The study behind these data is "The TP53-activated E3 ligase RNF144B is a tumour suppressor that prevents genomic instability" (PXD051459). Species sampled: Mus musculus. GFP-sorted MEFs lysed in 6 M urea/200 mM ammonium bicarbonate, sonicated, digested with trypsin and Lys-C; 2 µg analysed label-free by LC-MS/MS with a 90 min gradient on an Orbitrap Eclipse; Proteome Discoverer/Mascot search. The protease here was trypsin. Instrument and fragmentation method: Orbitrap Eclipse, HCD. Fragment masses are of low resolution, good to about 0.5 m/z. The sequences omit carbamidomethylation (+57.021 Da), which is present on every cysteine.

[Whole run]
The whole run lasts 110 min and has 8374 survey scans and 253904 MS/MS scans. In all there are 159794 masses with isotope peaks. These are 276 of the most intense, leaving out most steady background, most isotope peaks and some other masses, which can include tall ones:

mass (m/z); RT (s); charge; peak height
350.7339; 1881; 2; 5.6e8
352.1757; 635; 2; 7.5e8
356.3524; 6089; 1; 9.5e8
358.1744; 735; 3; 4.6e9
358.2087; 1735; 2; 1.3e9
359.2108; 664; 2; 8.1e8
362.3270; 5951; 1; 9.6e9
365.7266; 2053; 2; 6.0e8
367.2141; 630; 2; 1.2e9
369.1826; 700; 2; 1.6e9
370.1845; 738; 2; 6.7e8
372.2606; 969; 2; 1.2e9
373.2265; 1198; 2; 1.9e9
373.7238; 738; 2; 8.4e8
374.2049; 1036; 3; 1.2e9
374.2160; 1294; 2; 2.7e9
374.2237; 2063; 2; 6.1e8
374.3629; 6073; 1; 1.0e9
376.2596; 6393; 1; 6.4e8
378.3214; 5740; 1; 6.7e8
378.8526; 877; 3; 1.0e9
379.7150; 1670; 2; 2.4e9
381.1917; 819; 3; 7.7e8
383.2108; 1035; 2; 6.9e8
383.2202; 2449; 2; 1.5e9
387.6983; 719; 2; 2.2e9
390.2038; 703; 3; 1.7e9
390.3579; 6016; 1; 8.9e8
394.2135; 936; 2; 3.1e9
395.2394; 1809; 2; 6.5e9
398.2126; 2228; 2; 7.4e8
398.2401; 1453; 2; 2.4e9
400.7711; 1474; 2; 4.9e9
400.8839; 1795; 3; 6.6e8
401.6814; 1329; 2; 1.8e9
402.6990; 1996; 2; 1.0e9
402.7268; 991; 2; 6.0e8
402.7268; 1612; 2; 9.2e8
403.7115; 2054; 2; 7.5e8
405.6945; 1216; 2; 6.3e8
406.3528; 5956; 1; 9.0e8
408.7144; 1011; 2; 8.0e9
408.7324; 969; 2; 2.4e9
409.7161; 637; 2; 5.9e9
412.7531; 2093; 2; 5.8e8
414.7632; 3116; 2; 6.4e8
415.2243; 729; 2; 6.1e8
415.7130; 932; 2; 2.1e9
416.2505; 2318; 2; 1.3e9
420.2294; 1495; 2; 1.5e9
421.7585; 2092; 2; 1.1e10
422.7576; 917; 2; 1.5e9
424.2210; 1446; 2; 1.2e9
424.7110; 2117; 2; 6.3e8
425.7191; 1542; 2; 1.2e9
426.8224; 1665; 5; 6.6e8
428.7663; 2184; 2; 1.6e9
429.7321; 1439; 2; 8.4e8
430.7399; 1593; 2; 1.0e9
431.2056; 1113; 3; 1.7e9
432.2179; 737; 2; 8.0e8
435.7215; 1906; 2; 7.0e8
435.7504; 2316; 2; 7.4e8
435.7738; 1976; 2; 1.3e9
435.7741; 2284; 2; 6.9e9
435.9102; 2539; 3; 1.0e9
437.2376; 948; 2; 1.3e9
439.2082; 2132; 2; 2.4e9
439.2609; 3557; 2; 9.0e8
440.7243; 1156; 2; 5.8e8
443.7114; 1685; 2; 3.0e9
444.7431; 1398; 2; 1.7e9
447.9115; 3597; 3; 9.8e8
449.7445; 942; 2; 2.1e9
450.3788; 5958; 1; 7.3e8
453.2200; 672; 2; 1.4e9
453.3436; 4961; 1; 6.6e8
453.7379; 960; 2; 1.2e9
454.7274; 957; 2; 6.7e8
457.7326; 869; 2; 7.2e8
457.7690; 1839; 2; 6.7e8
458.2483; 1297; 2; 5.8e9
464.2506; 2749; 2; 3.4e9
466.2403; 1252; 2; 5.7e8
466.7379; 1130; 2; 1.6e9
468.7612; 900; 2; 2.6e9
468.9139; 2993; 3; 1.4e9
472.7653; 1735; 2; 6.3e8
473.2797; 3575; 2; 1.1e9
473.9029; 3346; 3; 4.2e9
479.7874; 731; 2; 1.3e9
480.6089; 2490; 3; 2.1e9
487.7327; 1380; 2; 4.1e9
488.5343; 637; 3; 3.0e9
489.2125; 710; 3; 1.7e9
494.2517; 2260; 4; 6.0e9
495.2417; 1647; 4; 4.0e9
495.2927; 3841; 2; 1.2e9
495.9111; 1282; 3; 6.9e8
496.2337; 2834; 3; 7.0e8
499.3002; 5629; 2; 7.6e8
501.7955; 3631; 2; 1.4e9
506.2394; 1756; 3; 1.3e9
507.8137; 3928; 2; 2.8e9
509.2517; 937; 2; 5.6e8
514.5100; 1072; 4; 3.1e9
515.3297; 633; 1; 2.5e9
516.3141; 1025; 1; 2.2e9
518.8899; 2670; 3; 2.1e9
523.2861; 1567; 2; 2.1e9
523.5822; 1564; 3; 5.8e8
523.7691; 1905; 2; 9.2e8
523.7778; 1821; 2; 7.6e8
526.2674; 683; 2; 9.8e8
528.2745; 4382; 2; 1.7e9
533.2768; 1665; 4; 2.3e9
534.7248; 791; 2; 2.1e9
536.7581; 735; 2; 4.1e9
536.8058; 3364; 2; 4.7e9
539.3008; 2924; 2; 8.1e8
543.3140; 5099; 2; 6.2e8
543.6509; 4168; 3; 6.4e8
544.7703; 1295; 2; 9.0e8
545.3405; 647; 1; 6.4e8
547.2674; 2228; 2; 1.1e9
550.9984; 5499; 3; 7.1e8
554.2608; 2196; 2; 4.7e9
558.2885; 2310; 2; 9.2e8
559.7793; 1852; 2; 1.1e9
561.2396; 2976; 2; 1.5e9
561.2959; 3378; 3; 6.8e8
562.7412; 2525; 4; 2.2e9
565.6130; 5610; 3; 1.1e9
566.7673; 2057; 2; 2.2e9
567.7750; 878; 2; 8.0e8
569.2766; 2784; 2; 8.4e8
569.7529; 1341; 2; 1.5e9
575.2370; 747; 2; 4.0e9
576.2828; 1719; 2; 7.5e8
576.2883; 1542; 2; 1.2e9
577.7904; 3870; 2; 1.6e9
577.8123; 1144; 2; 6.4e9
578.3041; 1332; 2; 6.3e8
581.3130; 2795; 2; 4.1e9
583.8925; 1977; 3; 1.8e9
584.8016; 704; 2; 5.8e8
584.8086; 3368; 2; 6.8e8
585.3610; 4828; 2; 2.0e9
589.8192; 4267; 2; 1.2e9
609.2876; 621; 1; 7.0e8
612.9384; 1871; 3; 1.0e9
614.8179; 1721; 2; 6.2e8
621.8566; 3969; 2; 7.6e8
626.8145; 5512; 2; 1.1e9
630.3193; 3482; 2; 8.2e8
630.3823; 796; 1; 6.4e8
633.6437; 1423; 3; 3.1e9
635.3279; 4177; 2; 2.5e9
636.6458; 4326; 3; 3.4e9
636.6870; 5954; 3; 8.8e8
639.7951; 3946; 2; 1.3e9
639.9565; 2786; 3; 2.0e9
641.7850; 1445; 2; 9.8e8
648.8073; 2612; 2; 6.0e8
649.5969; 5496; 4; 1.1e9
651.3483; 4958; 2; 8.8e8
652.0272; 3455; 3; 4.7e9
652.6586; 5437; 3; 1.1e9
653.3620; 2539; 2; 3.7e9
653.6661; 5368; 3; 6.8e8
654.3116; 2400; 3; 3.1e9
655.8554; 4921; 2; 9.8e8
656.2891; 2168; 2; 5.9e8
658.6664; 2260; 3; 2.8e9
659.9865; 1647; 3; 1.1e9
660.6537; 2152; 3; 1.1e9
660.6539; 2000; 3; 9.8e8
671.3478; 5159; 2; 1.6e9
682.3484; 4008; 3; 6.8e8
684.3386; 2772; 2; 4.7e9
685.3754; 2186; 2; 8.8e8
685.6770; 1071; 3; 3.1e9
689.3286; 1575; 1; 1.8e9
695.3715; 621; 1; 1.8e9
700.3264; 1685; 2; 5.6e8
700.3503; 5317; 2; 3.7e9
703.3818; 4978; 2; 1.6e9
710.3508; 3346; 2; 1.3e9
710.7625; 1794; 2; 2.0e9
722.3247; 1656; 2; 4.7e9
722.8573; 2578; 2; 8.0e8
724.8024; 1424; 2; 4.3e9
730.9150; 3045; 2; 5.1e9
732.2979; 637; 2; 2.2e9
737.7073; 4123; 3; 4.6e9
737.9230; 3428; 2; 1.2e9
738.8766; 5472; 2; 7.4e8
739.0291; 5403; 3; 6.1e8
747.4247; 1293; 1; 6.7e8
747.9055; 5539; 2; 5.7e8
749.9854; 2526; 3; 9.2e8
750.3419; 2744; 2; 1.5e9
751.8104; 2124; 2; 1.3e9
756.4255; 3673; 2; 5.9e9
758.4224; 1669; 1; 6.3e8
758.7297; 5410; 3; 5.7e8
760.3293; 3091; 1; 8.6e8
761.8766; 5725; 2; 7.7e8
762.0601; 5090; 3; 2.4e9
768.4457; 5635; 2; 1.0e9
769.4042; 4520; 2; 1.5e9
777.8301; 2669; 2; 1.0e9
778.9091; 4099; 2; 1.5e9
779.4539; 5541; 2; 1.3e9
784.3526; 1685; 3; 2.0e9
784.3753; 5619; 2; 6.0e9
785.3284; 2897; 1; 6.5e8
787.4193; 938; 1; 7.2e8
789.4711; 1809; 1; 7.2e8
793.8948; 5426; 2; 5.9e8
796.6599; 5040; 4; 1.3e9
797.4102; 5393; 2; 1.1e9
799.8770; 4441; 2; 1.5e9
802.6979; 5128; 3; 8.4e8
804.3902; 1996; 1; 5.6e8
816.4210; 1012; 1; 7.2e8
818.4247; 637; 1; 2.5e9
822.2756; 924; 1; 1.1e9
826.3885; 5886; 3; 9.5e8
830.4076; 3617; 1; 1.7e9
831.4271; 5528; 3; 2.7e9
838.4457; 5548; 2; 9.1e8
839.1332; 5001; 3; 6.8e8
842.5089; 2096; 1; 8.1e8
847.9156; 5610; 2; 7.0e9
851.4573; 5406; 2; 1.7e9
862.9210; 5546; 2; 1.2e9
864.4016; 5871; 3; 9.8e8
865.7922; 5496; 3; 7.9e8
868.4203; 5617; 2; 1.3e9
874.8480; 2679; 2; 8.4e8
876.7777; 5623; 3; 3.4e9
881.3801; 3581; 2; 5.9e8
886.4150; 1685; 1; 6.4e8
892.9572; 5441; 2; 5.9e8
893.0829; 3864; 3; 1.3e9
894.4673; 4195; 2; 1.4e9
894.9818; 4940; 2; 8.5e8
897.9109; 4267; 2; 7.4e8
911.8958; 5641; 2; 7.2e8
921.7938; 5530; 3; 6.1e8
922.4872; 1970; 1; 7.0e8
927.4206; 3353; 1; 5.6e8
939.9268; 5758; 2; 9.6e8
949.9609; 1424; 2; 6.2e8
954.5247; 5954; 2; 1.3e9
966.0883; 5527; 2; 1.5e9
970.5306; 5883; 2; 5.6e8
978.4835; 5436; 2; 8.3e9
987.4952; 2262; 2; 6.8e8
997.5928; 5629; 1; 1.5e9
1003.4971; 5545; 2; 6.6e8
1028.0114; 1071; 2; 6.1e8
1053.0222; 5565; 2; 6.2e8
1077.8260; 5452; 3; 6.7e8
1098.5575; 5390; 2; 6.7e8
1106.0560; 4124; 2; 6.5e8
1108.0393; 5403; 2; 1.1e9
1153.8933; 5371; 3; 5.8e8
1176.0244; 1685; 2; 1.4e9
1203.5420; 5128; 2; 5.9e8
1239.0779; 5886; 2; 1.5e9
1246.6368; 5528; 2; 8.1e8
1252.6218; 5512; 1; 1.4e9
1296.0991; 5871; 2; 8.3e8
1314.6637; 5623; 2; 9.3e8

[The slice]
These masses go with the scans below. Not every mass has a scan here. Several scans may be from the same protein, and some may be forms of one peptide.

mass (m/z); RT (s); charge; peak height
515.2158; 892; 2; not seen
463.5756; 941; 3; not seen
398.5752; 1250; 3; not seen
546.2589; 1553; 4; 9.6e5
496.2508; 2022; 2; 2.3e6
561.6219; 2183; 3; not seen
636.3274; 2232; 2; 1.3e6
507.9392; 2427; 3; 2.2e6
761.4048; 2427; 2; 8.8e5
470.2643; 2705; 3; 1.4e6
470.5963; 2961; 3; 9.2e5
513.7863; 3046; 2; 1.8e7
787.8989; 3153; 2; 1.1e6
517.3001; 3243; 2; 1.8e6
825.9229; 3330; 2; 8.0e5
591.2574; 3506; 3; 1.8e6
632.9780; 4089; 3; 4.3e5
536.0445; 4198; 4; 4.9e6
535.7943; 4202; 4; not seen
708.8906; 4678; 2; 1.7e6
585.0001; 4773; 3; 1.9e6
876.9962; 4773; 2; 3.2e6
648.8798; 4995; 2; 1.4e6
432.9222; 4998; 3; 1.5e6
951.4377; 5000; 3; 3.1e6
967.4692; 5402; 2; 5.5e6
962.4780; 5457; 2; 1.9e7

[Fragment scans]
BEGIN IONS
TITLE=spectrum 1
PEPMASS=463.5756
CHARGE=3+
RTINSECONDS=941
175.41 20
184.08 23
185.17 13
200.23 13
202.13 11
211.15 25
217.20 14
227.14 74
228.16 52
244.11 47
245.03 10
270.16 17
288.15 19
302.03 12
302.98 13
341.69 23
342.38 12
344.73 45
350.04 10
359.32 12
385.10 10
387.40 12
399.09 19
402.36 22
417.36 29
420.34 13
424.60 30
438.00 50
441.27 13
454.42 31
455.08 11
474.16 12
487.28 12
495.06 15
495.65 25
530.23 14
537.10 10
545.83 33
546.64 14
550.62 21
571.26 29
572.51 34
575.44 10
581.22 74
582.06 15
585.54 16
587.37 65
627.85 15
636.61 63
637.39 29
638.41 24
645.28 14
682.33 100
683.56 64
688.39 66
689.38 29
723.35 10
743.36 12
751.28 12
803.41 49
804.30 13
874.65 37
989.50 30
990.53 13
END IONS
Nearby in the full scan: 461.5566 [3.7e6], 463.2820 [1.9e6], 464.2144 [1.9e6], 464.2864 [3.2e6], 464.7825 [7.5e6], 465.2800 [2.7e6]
Ion assignments: {"y3 +NRK": 417.36, "y4 +L": 530.23, "y5 +G": 587.37, "y6 +T": 688.39, "y6(2+)": 344.73, "y7 +D": 803.41, "y7(2+)": 402.36, "y8(2+) +A": 438.00, "y9 +D": 989.50, "y10(2+) +T": 545.83, "y11(2+) +A": 581.22, "y12(2+) +Q": 645.28, "b2-NH3": 211.15, "b7-H2O(2+)": 342.38, "y6 13C": 689.38, "y7 13C": 804.30, "y9 13C": 990.53}
Best candidate: VQATDADTGLNRK, probability 99%
Source protein: FAT atypical cadherin 1 (Fat1, A0A1L1SQU7)

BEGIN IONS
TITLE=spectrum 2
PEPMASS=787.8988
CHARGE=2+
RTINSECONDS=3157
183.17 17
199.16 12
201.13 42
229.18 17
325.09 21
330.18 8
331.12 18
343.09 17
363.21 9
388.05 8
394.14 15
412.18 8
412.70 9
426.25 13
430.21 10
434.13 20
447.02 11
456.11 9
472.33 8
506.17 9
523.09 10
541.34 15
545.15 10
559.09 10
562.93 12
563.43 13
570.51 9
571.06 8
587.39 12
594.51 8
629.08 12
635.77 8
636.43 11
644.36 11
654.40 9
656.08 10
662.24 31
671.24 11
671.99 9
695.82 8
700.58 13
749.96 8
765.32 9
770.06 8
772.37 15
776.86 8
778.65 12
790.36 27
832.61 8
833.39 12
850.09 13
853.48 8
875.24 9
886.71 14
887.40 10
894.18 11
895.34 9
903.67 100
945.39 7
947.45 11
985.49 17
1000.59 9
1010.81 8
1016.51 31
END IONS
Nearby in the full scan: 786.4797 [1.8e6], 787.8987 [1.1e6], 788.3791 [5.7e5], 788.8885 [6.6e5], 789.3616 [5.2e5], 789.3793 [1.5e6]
Ion assignments: {"y3 +TDK": 363.21, "y4 +A": 434.13, "y6 +VE": 662.24, "y7 +Q": 790.36, "y8 +I": 903.67, "y9 +I": 1016.51, "b2 +EV": 229.18, "b3 +N": 343.09, "b4 +S": 430.21, "b5 +E": 559.09, "y7-H2O": 772.37, "b3-H2O": 325.09, "b4-H2O": 412.18, "a2": 201.13, "a6 or y6-H2O": 644.36}
Best candidate: EVNSEIIQVEATDK, probability 99%
Source protein: FAT atypical cadherin 1 (Fat1, A0A1L1SQU7)

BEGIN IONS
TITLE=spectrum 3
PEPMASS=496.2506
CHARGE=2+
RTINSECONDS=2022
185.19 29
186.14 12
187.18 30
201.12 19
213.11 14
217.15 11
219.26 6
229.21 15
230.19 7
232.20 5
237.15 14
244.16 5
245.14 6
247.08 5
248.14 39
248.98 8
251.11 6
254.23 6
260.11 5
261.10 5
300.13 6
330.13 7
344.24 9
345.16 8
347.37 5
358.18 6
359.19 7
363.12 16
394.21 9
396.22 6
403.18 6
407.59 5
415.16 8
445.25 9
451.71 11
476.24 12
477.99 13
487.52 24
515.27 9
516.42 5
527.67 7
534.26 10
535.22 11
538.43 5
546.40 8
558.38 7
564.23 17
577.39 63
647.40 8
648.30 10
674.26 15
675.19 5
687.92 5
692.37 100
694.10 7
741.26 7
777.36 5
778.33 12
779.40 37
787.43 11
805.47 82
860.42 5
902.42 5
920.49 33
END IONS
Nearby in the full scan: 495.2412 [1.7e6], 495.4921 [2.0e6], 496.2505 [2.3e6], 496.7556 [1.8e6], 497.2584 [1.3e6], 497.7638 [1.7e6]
Ion assignments: {"y2 +TK": 248.14, "y3 +D": 363.12, "y4 +L": 476.24, "y5 +T": 577.39, "y6 +D": 692.37, "y7 +L": 805.47, "y8 +D": 920.49, "b2 +AD": 187.18, "b3 +L": 300.13, "b4 +D": 415.16, "y7-H2O": 787.43, "y8-H2O": 902.42, "prec-H2O(2+)": 487.52}
Best candidate: ADLDTLDTK, probability 99%
Source protein: Chromosome alignment-maintaining phosphoprotein 1 (Champ1, Q8K327)

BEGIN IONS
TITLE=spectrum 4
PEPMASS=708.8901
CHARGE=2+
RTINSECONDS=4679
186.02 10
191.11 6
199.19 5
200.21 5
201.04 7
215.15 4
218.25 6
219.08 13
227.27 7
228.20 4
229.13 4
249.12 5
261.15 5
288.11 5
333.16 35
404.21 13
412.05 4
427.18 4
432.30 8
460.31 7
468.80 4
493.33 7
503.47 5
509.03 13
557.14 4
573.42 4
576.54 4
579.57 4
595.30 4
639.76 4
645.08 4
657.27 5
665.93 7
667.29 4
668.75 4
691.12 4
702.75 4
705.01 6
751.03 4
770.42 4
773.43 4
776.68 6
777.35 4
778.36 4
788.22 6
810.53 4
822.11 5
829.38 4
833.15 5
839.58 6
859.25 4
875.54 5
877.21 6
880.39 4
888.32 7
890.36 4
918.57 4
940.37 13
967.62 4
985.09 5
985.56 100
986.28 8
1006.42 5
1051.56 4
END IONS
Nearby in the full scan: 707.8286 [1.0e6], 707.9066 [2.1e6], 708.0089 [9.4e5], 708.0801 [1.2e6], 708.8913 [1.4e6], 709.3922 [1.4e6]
Ion assignments: {"y2 +AK": 218.25, "y4 +LE": 460.31, "y5 +L": 573.42, "y7 +SI": 773.43, "y9 +PD": 985.56, "y9(2+)": 493.33, "b2 +FA": 219.08, "b3 +N": 333.16, "b4 +V": 432.30, "y9-H2O": 967.62, "b9-NH3": 940.37, "a2": 191.11, "a4": 404.21}
Best candidate: FANVPDSILLEAK, probability 99%
Source protein: Pogo transposable element with ZNF domain (Pogz, Q8BZH4)

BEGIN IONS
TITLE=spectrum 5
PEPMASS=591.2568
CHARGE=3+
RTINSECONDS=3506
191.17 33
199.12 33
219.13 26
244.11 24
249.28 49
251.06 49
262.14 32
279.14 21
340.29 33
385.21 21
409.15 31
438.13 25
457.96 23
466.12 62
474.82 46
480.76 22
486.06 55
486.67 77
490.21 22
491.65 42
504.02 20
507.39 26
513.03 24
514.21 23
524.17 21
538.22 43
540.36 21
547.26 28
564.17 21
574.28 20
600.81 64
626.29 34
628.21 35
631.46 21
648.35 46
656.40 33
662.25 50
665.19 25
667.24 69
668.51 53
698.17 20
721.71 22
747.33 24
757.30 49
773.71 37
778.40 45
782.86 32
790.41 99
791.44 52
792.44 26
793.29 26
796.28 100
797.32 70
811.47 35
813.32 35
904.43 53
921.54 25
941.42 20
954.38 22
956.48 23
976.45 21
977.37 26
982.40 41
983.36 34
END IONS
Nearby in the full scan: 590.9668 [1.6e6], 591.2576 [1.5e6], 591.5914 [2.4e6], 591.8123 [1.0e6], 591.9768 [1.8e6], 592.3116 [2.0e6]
Ion assignments: {"y2 +DK": 262.14, "y3 +F": 409.15, "y4 +E": 538.22, "y5 +E": 667.24, "y6 +E": 796.28, "y7 +W": 982.40, "y7(2+)": 491.65, "b5": 547.26, "b6 +D": 662.25, "b7 +Q": 790.41, "b8 +W": 976.45, "b13(2+)": 813.32, "b3-H2O or y2-H2O": 244.11, "b7 13C": 791.44}
Best candidate: GGFREDQWEEEFDK, probability 99%
Source protein: Tetratricopeptide repeat protein 4 (Ttc4, Q8R3H9)

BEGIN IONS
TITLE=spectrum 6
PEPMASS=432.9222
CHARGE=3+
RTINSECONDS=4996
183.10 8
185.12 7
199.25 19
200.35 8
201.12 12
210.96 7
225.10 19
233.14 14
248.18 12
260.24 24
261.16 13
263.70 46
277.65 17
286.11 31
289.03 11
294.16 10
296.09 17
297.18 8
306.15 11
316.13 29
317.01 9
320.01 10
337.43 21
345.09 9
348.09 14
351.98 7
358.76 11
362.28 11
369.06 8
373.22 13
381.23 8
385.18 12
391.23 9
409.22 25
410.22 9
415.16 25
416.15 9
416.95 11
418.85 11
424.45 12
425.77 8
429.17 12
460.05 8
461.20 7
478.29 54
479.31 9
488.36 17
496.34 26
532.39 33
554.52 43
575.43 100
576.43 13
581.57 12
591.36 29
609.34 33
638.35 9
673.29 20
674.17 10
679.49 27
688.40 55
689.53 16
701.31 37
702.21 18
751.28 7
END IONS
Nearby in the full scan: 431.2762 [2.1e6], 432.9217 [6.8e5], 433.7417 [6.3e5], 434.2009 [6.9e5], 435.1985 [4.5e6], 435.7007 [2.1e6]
Ion assignments: {"y2 +LK": 260.24, "y3 +I": 373.22, "y4 +D": 488.36, "y5 +S": 575.43, "y6 +I": 688.40, "b2 +HS": 225.10, "b4 +AL": 409.22, "b5 +S": 496.34, "b6 +L": 609.34, "b4-H2O": 391.23, "b5-H2O": 478.29, "b6-H2O": 591.36, "a4": 381.23, "b4 13C": 410.22, "b5-H2O 13C": 479.31, "y5 13C": 576.43, "y6 13C": 689.53}
Best candidate: HSALSLISDILK, probability 99%
Source protein: Nucleolar pre-ribosomal-associated protein 1 (Urb1, Q571H0)

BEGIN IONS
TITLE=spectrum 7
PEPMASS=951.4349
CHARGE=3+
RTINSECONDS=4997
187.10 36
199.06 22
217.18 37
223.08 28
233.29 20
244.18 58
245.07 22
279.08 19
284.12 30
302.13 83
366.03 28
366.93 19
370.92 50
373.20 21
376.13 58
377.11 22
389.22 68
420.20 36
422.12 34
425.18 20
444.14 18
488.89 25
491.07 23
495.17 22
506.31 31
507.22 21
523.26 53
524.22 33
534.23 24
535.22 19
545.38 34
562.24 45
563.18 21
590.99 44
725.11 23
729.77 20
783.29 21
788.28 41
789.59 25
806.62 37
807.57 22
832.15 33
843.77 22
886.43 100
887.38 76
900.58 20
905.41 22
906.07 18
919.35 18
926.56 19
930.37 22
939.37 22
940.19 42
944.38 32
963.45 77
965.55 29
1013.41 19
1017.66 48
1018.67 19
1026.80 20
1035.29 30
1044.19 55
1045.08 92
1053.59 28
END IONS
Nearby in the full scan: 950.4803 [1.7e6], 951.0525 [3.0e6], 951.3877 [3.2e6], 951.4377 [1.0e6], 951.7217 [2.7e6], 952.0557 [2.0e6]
Ion assignments: {"y3 +CDK": 422.12, "y4 +T": 523.26, "y6 +FL": 783.29, "y7 +F": 930.37, "y15(2+)": 843.77, "y17(2+) +NS": 944.38, "b10": 965.55}
Best candidate: HTGPGLLSMANSGPNTN[+0.9840]GSQFFLTCDK, probability 50% / HTGPGLLSMANSGPN[+0.9840]TNGSQFFLTCDK, probability 15%
The doubt is over which residue is modified.
Source protein: Peptidyl-prolyl cis-trans isomerase E (Ppie, Q9QZH3), if the peptide is right

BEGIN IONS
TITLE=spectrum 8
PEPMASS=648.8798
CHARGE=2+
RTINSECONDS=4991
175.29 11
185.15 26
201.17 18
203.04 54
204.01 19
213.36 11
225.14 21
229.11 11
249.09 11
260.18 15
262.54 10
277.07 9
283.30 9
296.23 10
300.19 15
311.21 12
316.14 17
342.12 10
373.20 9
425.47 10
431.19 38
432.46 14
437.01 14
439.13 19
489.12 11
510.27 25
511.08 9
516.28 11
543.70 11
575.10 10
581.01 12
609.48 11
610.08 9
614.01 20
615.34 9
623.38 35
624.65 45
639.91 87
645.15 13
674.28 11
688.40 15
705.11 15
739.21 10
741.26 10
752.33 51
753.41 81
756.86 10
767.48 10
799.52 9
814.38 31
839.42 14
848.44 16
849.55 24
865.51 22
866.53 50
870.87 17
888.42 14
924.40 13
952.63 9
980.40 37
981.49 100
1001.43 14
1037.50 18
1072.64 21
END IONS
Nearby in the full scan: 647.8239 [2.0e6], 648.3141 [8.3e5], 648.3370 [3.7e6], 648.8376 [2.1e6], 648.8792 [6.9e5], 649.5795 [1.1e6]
The same neutral mass as scan 6, in a different charge state and at about the same time. The peaks in common include that scan's b2, b6, y2, y3 and y6.
Ion assignments: {"y2 +LK": 260.18, "y3 +I": 373.20, "y6 +ISD": 688.40, "y8 +SL": 888.42, "y9 +L": 1001.43, "y10 +A": 1072.64, "b2 +HS": 225.14, "b3 +A": 296.23, "b6 +LSL": 609.48, "b9 +ISD": 924.40, "b10 +I": 1037.50, "prec-H2O(2+)": 639.91}
Best candidate: HSALSLISDILK, probability 99%
Source protein: Nucleolar pre-ribosomal-associated protein 1 (Urb1, Q571H0)

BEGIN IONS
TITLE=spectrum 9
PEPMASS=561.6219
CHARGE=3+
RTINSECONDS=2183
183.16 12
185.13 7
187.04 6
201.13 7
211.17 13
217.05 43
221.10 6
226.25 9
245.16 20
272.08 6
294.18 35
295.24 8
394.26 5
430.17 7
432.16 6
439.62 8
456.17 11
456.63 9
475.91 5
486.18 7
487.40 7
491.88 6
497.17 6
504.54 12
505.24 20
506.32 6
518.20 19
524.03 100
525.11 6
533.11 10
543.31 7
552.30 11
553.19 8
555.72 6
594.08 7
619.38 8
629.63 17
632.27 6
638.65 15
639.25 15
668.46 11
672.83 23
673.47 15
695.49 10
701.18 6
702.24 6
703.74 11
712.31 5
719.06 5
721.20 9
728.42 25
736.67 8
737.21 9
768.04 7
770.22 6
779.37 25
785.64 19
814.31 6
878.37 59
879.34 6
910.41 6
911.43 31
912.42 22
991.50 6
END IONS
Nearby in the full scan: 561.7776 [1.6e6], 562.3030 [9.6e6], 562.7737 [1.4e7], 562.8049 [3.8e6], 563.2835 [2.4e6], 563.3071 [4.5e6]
Ion assignments: {"y2 +FK": 294.18, "y6": 721.20, "y10(2+)": 594.08, "y11(2+) +A": 629.63, "y12(2+) +S": 672.83, "y13(2+) +Q": 737.21, "y14(2+) +P": 785.64, "y14(3+)": 524.03, "b2 +LP": 211.17, "b5 +QSA": 497.17, "b13(2+)": 695.49, "a2": 183.16}
Best candidate: LPQSALNTHQSPDFK, probability 99%
Source protein: Mitogen-activated protein kinase kinase kinase 20 (Map3k20, Q9ESL4)

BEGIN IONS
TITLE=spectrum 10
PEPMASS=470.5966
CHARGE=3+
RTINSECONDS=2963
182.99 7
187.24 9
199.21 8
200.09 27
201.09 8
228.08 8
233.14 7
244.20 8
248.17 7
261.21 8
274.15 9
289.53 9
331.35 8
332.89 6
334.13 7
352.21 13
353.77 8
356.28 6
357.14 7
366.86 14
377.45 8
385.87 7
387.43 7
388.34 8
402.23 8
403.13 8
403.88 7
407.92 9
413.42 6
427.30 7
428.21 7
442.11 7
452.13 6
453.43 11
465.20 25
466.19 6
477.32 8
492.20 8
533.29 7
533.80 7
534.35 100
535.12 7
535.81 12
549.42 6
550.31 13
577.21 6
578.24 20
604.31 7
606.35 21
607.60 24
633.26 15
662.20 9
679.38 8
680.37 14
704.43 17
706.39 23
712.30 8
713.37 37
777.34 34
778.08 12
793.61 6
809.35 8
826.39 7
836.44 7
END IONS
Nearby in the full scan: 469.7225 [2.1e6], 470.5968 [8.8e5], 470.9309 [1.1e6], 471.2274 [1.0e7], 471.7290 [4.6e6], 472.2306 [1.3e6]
Ion assignments: {"y2 +TK": 248.17, "y5 +GAT": 477.32, "y6 +G": 534.35, "y7 +V": 633.26, "y8 +A": 704.43, "b3 +DVH": 352.21, "b4 +L": 465.20, "b5 +L": 578.24, "b6 +Q": 706.39, "b6(2+)": 353.77, "b7 +A": 777.34, "y4-H2O": 402.23, "b3-H2O": 334.13, "a5": 550.31, "b4 13C": 466.19}
Best candidate: DVHLLQAVGGATTK, probability 99%
Source protein: CST complex subunit CTC1 (Ctc1, Q5SUQ9)

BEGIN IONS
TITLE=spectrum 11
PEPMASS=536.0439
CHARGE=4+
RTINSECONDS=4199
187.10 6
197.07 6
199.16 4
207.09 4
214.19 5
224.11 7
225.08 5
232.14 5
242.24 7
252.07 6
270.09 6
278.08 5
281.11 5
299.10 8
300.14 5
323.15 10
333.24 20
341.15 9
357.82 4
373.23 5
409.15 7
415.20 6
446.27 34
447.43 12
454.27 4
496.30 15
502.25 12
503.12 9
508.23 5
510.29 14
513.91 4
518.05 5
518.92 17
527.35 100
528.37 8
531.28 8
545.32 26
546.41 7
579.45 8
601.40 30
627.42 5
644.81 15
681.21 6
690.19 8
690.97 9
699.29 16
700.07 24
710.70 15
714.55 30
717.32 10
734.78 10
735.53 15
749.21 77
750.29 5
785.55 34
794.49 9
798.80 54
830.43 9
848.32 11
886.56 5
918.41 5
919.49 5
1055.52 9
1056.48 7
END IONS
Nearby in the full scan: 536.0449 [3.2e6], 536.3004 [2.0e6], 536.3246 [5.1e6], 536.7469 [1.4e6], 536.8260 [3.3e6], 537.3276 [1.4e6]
Ion assignments: {"y2 +GR": 232.14, "y3 +T": 333.24, "y4 +L": 446.27, "y5 +V": 545.32, "y15(3+)": 518.92, "b3 +DRT": 373.23, "b3(2+)": 187.10, "b8": 918.41, "b9 +H": 1055.52, "b13(2+)": 699.29, "b14(2+) +V": 749.21, "b15(2+) +V": 798.80, "b16(2+) +V": 848.32, "y2-H2O": 214.19, "y5-H2O": 527.35, "b6-NH3": 717.32, "y4 13C": 447.43, "y5 13C": 546.41, "b9 13C": 1056.48}
Best candidate: DRTDVFAIHPTSGVVVLTGR selected as M+1, probability 99%
Source protein: FAT atypical cadherin 1 (Fat1, A0A1L1SQU7)

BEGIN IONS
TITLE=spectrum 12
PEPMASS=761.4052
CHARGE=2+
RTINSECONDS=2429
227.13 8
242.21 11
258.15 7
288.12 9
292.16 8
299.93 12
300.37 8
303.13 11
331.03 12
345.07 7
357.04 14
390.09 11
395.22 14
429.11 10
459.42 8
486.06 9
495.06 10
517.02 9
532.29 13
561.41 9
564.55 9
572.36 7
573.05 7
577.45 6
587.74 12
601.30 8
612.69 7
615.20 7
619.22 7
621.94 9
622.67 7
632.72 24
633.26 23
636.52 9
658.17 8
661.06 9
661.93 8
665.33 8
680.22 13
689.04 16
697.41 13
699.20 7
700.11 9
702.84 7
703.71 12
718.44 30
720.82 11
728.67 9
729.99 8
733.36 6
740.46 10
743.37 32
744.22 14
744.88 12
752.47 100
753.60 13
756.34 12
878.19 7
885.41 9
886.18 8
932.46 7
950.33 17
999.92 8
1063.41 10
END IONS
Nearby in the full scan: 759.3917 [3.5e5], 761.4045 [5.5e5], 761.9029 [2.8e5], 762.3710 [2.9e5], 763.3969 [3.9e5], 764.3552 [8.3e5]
Ion assignments: {"y3 +AIK": 331.03, "y4 +Q": 459.42, "y5 +L": 572.36, "y7 +AL": 756.34, "y8 +E": 885.41, "y10(2+) +QN": 564.55, "y11(2+) +H": 632.72, "b2 +EQ": 258.15, "b3 +H": 395.22, "b8": 950.33, "b9 +L": 1063.41, "b5-H2O": 619.22, "b8-H2O": 932.46, "a4": 495.06, "prec-H2O(2+)": 752.47}
Best candidate: EQHQNEALLQAIK, probability 99%
Source protein: Tetratricopeptide repeat protein 4 (Ttc4, Q8R3H9)

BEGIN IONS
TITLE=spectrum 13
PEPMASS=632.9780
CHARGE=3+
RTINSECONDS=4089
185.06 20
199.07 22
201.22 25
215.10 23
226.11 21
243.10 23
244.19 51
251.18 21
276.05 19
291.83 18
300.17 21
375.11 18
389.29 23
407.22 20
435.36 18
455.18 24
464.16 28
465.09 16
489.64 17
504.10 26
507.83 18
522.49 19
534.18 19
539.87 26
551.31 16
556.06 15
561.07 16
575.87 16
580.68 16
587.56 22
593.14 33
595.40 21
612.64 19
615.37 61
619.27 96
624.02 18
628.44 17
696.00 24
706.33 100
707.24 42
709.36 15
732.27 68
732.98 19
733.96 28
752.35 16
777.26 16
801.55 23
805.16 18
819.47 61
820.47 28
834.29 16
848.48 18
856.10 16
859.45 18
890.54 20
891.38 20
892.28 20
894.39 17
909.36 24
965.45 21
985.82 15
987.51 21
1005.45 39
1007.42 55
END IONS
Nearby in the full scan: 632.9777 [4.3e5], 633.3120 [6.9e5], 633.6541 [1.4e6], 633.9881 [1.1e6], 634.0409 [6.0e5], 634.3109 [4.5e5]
Ion assignments: {"y2 +PK": 244.19, "y3 +Y": 407.22, "y4 +G": 464.16, "y5 +E": 593.14, "y6 +L": 706.33, "y7 +I": 819.47, "y8 +A": 890.54, "y9 +D": 1005.45, "b5": 619.27, "b6 +L": 732.27, "b8 +CD": 1007.42, "b8(2+)": 504.10, "b9(2+) +A": 539.87, "y2-H2O": 226.11, "y6 13C": 707.24, "y7 13C": 820.47}
Best candidate: RMTTELCDAILEGYPK, probability 99%
Source protein: Homologous-pairing protein 2 homolog (Psmc3ip, O35047)

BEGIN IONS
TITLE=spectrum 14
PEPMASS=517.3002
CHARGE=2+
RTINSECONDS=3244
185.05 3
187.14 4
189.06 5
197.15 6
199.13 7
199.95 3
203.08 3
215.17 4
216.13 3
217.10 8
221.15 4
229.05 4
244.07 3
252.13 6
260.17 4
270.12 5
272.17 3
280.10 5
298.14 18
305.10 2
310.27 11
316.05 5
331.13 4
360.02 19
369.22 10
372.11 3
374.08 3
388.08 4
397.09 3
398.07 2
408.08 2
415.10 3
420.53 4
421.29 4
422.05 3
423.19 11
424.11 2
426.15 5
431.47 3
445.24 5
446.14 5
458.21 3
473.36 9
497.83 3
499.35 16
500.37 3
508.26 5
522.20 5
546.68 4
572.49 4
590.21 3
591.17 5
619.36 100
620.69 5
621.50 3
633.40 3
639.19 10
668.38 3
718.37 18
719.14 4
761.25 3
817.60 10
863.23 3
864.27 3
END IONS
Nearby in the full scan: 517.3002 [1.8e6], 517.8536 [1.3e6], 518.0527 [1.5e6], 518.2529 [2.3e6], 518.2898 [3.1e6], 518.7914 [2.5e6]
Ion assignments: {"y2 +IK": 260.17, "y3 +Y": 423.19, "y4 +V": 522.20, "y5 +P": 619.36, "y5(2+)": 310.27, "y6 +V": 718.37, "y6(2+)": 360.02, "y7 +V": 817.60, "b2 +ES": 217.10, "b3 +V": 316.05, "b4 +V": 415.10, "b3-H2O": 298.14, "b4-H2O": 397.09, "a2": 189.06, "y3 13C": 424.11}
Best candidate: ESVVPVYIK, probability 99%
Source protein: FAT atypical cadherin 1 (Fat1, A0A1L1SQU7)

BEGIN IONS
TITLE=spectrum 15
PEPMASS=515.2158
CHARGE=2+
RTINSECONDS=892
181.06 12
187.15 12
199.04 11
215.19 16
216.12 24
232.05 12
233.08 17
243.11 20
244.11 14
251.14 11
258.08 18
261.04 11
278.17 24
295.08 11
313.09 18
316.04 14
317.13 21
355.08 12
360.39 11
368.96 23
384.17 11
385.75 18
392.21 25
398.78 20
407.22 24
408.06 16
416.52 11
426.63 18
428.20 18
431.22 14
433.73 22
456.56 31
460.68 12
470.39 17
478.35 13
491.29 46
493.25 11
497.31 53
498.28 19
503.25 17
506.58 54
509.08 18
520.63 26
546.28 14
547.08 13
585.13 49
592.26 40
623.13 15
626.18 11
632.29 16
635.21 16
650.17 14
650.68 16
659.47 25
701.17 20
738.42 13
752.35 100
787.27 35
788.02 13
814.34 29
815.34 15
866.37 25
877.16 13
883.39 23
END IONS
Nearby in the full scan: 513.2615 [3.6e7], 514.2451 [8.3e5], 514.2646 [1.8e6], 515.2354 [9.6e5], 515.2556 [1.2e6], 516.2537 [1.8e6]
Ion assignments: {"y2 +GR": 232.05, "y3 +C": 392.21, "y4 +V": 491.29, "y5 +T": 592.26, "y6 +C": 752.35, "y7 +N": 866.37, "y7(2+)": 433.73, "b2 +YN": 278.17, "y2-NH3": 215.19, "b2-NH3": 261.04, "prec-H2O(2+)": 506.58}
Best candidate: YNCTVCGR, probability 99%
Source protein: DNA-directed RNA polymerase I subunit RPA2 (Polr1b, P70700)

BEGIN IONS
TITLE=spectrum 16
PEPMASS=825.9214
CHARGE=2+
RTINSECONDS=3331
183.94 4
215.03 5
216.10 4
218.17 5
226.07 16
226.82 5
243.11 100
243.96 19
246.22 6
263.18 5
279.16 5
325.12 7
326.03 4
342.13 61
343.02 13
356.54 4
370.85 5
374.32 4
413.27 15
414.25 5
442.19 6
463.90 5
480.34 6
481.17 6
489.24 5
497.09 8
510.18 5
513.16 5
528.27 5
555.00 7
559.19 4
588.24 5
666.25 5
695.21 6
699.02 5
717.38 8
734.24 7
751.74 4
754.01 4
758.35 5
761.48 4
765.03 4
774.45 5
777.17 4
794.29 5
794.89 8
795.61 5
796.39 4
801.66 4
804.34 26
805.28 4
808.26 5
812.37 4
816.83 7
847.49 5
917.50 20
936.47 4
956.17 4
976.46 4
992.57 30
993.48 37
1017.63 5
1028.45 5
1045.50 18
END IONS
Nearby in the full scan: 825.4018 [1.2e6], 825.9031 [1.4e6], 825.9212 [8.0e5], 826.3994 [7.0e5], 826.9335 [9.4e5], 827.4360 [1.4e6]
Ion assignments: {"y2 +VK": 246.22, "y3 +Q": 374.32, "y4 +D": 489.24, "y7 +SEV": 804.34, "y8 +L": 917.50, "b2 +NQ": 243.11, "b3 +V": 342.13, "b7": 847.49, "b2-NH3": 226.07, "b3-NH3": 325.12, "a2": 215.03, "y9 or b9-H2O": 1045.50, "y7 13C": 805.28}
Best candidate: NQVYTQLSEVDQVK, probability 99%
Source protein: Melanoma inhibitory activity protein 2 (Mia2, Q91ZV0)

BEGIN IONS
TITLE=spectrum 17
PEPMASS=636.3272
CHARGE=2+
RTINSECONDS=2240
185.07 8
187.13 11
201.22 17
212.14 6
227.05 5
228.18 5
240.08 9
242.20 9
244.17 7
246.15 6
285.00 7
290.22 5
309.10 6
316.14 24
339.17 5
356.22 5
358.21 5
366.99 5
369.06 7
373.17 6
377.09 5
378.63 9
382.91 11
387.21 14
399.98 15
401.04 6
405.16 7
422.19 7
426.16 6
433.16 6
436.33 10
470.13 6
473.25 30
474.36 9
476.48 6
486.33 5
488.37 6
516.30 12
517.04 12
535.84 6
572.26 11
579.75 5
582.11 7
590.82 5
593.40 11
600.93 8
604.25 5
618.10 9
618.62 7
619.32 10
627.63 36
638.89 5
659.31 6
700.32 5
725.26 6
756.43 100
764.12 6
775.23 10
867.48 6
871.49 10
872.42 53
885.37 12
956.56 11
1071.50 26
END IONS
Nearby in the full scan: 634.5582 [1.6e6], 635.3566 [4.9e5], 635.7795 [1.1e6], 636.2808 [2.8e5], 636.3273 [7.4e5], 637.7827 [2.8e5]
Ion assignments: {"y5": 473.25, "y6 +V": 572.26, "y7 +S": 659.31, "y8 +P": 756.43, "y8(2+)": 378.63, "y9 +E": 885.37, "y10 +A": 956.56, "y11 +D": 1071.50, "b2 +SL": 201.22, "b3 +D": 316.14, "b4 +A": 387.21, "b5 +E": 516.30, "b7 +PS": 700.32, "y4-H2O": 358.21, "y9-H2O": 867.48, "prec-H2O(2+)": 627.63, "y5 13C": 474.36}
Best candidate: SLDAEPSVPSAAK, probability 99%
Source protein: Pogo transposable element with ZNF domain (Pogz, Q8BZH4)

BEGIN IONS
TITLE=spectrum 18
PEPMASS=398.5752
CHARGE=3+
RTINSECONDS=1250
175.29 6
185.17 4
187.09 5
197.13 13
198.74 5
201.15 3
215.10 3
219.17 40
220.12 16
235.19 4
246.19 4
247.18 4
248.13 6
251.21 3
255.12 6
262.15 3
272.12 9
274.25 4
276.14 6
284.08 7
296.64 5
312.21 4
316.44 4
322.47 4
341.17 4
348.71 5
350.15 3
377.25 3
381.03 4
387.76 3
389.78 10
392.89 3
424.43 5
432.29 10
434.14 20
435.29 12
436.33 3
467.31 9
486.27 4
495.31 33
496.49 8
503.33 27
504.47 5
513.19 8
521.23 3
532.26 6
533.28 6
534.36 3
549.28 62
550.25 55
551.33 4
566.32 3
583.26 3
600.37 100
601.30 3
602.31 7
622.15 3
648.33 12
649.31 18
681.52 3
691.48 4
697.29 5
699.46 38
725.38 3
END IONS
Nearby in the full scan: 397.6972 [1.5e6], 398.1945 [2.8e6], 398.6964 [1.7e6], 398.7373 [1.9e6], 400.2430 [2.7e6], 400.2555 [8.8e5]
Ion assignments: {"y2 +AR": 246.19, "y4 +SV": 432.29, "y5 +A": 503.33, "y6 +V": 602.31, "y7 +P": 699.46, "b5": 495.31, "b7 +PV": 691.48, "a5": 467.31, "b5 13C": 496.49, "y5 13C": 504.47}
Best candidate: ARPVAPVASVAR, probability 99%
Source protein: Acylpeptide hydrolase (Apeh, A0A0A6YXV0)

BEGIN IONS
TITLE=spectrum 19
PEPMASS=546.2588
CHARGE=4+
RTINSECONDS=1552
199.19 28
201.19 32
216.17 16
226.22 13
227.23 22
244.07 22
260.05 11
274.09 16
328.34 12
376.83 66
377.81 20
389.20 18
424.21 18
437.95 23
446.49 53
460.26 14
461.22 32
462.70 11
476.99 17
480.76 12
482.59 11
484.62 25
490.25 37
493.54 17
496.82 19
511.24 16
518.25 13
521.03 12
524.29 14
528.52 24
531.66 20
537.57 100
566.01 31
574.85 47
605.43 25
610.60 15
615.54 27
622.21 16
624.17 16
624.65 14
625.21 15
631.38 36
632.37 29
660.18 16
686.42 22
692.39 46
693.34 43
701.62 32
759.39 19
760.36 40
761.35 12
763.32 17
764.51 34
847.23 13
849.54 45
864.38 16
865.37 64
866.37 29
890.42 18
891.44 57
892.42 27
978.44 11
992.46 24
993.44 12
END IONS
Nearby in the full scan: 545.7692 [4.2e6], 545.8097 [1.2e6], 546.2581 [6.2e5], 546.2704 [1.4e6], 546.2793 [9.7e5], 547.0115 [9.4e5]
Ion assignments: {"y3 +TLR": 389.20, "y4 +T": 490.25, "y5 +D": 605.43, "y6 +S": 692.39, "y7 +A": 763.32, "y8 +T": 864.38, "b2 +WS": 274.09, "b6": 759.39, "b7(2+) +C": 460.26, "b9(2+) +TQ": 574.85, "b10(2+) +V": 624.65, "b15(2+)": 847.23, "b9-H2O(2+)": 566.01, "b11(2+) or y18-H2O(3+)": 660.18}
Best candidate: WSPHHNCTQVATASDTTLR, probability 99%
Source protein: EARP and GARP complex-interacting protein 1 (Eipr1, Q8K0G5)

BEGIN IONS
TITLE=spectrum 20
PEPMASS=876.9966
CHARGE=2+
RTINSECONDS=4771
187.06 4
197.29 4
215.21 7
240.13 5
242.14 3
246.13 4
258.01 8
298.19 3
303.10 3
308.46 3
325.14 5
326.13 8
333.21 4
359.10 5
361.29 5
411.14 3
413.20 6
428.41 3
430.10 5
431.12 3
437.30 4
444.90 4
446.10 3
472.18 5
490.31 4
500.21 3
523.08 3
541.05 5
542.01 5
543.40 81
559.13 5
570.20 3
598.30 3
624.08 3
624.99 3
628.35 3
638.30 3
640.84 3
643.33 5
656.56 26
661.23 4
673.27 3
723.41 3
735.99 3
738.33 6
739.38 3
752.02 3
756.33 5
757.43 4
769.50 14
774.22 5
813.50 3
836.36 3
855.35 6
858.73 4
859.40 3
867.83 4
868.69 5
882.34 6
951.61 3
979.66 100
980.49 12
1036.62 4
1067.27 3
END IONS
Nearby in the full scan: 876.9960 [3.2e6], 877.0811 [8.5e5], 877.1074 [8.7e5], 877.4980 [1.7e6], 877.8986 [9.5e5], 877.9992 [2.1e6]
Ion assignments: {"y2 +AR": 246.13, "y3 +S": 333.21, "y5 +PL": 543.40, "y6 +L": 656.56, "y7 +L": 769.50, "y9 +PL": 979.66, "b2 +LT": 215.21, "b4 +EQ": 472.18, "b6 +SN": 673.27, "b3-H2O": 326.13, "b7-H2O": 756.33, "a2": 187.06, "y9 13C": 980.49}
Best candidate: LTEQSNTPLLLPLSAR, probability 99%
Source protein: a variant or close relative of Mitogen-activated protein kinase kinase kinase 20 (Map3k20, Q9ESL4)

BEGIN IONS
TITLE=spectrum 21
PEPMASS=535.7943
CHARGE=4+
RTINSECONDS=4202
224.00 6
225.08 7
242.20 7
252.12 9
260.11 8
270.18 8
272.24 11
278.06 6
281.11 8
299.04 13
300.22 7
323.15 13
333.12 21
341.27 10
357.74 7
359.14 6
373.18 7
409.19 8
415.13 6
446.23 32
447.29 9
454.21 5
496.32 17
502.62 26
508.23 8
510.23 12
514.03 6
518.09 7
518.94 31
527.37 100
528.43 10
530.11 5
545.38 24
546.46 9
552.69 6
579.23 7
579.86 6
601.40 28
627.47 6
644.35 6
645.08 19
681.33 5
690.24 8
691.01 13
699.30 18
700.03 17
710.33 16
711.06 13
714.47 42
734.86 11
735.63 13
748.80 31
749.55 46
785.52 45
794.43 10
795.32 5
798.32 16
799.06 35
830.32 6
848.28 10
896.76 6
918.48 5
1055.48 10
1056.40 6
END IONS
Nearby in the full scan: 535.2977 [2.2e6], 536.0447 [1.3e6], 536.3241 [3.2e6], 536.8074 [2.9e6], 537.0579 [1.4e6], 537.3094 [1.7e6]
Ion assignments: {"y3 +TGR": 333.12, "y4 +L": 446.23, "y5 +V": 545.38, "y6 +V": 644.35, "y15(3+)": 518.94, "b2 +DR": 272.24, "b3 +T": 373.18, "b8": 918.48, "b9 +H": 1055.48, "b13(2+)": 699.30, "b14(2+) +V": 748.80, "b15(2+) +V": 798.32, "b16(2+) +V": 848.28, "y4 13C": 447.29, "y5 13C": 546.46, "b9 13C": 1056.40}
Best candidate: DRTDVFAIHPTSGVVVLTGR, probability 99%
Source protein: FAT atypical cadherin 1 (Fat1, A0A1L1SQU7)

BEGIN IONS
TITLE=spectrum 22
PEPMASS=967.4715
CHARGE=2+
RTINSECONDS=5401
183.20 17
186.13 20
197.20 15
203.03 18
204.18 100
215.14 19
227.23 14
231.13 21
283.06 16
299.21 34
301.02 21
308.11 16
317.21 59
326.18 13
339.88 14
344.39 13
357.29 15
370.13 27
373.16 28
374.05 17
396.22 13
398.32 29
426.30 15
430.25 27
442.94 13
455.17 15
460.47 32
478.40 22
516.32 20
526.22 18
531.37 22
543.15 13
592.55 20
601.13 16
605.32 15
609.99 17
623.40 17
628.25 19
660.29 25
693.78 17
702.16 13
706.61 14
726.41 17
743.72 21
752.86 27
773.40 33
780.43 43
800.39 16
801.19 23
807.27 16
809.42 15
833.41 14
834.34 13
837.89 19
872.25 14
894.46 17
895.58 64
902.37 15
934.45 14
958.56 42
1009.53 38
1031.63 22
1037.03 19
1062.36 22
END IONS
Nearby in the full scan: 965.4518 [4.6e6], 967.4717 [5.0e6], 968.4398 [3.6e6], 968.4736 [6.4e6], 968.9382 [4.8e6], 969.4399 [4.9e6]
Ion assignments: {"y2 +GK": 204.18, "y3 +I": 317.21, "y4 +L": 430.25, "y5 +T": 531.37, "y6 +E": 660.29, "y7 +I": 773.40, "y9 +HV": 1009.53, "y13(2+)": 780.43, "y14(2+) +D": 837.89, "y15(2+) +N[+0.9840]": 895.58, "b9": 1062.36, "y2-H2O": 186.13, "y3-H2O": 299.21, "prec-H2O(2+)": 958.56}
Best candidate: GSN[+0.9840]DMQYQHVIETLIGK, probability 70% / GSNDMQYQ[+0.9840]HVIETLIGK, probability 15% / GSNDMQ[+0.9840]YQHVIETLIGK, probability 15%
The doubt is over which residue is modified.
Source protein: T-complex protein 1 subunit epsilon (Cct5, P80316)

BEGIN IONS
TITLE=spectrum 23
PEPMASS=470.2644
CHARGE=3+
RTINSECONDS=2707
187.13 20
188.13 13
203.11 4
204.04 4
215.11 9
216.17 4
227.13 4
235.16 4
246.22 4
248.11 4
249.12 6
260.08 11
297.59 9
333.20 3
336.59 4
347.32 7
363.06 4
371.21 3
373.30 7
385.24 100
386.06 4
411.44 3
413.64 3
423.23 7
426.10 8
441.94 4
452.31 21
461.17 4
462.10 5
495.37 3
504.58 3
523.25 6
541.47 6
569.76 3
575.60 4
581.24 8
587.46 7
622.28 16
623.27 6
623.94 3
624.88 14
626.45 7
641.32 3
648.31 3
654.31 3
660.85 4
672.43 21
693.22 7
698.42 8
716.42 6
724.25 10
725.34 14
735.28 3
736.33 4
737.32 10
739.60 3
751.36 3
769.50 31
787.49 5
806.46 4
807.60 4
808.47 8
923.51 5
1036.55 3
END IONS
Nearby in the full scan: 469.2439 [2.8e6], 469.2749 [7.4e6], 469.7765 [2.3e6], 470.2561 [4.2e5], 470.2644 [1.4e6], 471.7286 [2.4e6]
Ion assignments: {"y2 +LK": 260.08, "y3 +L": 373.30, "y3(2+)": 187.13, "y5 +TI": 587.46, "y6 +E": 716.42, "y7 +A": 787.49, "b5": 523.25, "b6 +V": 622.28, "b7(2+) +A": 347.32, "b9 +ET": 923.51, "b10 +I": 1036.55, "y7-H2O": 769.50, "y7-H2O(2+)": 385.24, "y11-H2O(2+)": 624.88, "b6 13C": 623.27}
Best candidate: AAQHDVAETILLK, probability 99%
Source protein: Nucleolar pre-ribosomal-associated protein 1 (Urb1, Q571H0)

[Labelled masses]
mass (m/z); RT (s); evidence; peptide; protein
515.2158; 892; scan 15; YNCTVCGR; Polr1b
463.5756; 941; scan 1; VQATDADTGLNRK; Fat1
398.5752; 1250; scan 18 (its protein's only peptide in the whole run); ARPVAPVASVAR; Apeh (rests on one peptide)
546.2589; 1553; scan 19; WSPHHNCTQVATASDTTLR; Eipr1
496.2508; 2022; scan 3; ADLDTLDTK; Champ1
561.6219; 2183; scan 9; LPQSALNTHQSPDFK; Map3k20
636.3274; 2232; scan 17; SLDAEPSVPSAAK; Pogz
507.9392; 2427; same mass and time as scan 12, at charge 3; EQHQNEALLQAIK; Ttc4
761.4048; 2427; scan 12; EQHQNEALLQAIK; Ttc4
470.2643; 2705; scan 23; AAQHDVAETILLK; Urb1
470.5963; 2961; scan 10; DVHLLQAVGGATTK; Ctc1
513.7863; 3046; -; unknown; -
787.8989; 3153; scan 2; EVNSEIIQVEATDK; Fat1
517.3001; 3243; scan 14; ESVVPVYIK; Fat1
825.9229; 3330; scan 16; NQVYTQLSEVDQVK; Mia2
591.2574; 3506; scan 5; GGFREDQWEEEFDK; Ttc4
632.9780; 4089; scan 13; RMTTELCDAILEGYPK; Psmc3ip
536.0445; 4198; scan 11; DRTDVFAIHPTSGVVVLTGR selected as M+1; Fat1
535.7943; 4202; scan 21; DRTDVFAIHPTSGVVVLTGR; Fat1
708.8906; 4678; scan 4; FANVPDSILLEAK; Pogz
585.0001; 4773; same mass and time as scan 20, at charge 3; LTEQSNTPLLLPLSAR; a variant or close relative of Map3k20
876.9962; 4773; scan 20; LTEQSNTPLLLPLSAR; a variant or close relative of Map3k20
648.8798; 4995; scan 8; HSALSLISDILK; Urb1
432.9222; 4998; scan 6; HSALSLISDILK; Urb1
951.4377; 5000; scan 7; HTGPGLLSMANSGPNTN[+0.9840]GSQFFLTCDK (uncertain); Ppie, if the peptide is right
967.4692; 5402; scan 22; GSN[+0.9840]DMQYQHVIETLIGK (site uncertain); Cct5
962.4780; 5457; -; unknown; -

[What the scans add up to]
- Scans 1, 2, 11, 14 and 21: 4 peptides of FAT atypical cadherin 1 (Fat1, A0A1L1SQU7). These scans cover residues 191-210, 837-850, 2709-2717 and 3172-3184 of its 4645 residues.
- Scans 4 and 17: 2 peptides of Pogo transposable element with ZNF domain (Pogz, Q8BZH4). These scans cover residues 407-419 and 1179-1191 of its 1409 residues.
- Scans 5 and 12: 2 peptides of Tetratricopeptide repeat protein 4 (Ttc4, Q8R3H9). These scans cover residues 28-41 and 215-227 of its 386 residues.
- Scans 6, 8 and 23: 2 peptides of Nucleolar pre-ribosomal-associated protein 1 (Urb1, Q571H0). These scans cover residues 453-464 and 543-555 of its 2274 residues.
- Scans 9 and 20: 2 peptides of Mitogen-activated protein kinase kinase kinase 20 (Map3k20, Q9ESL4) or of its close relatives.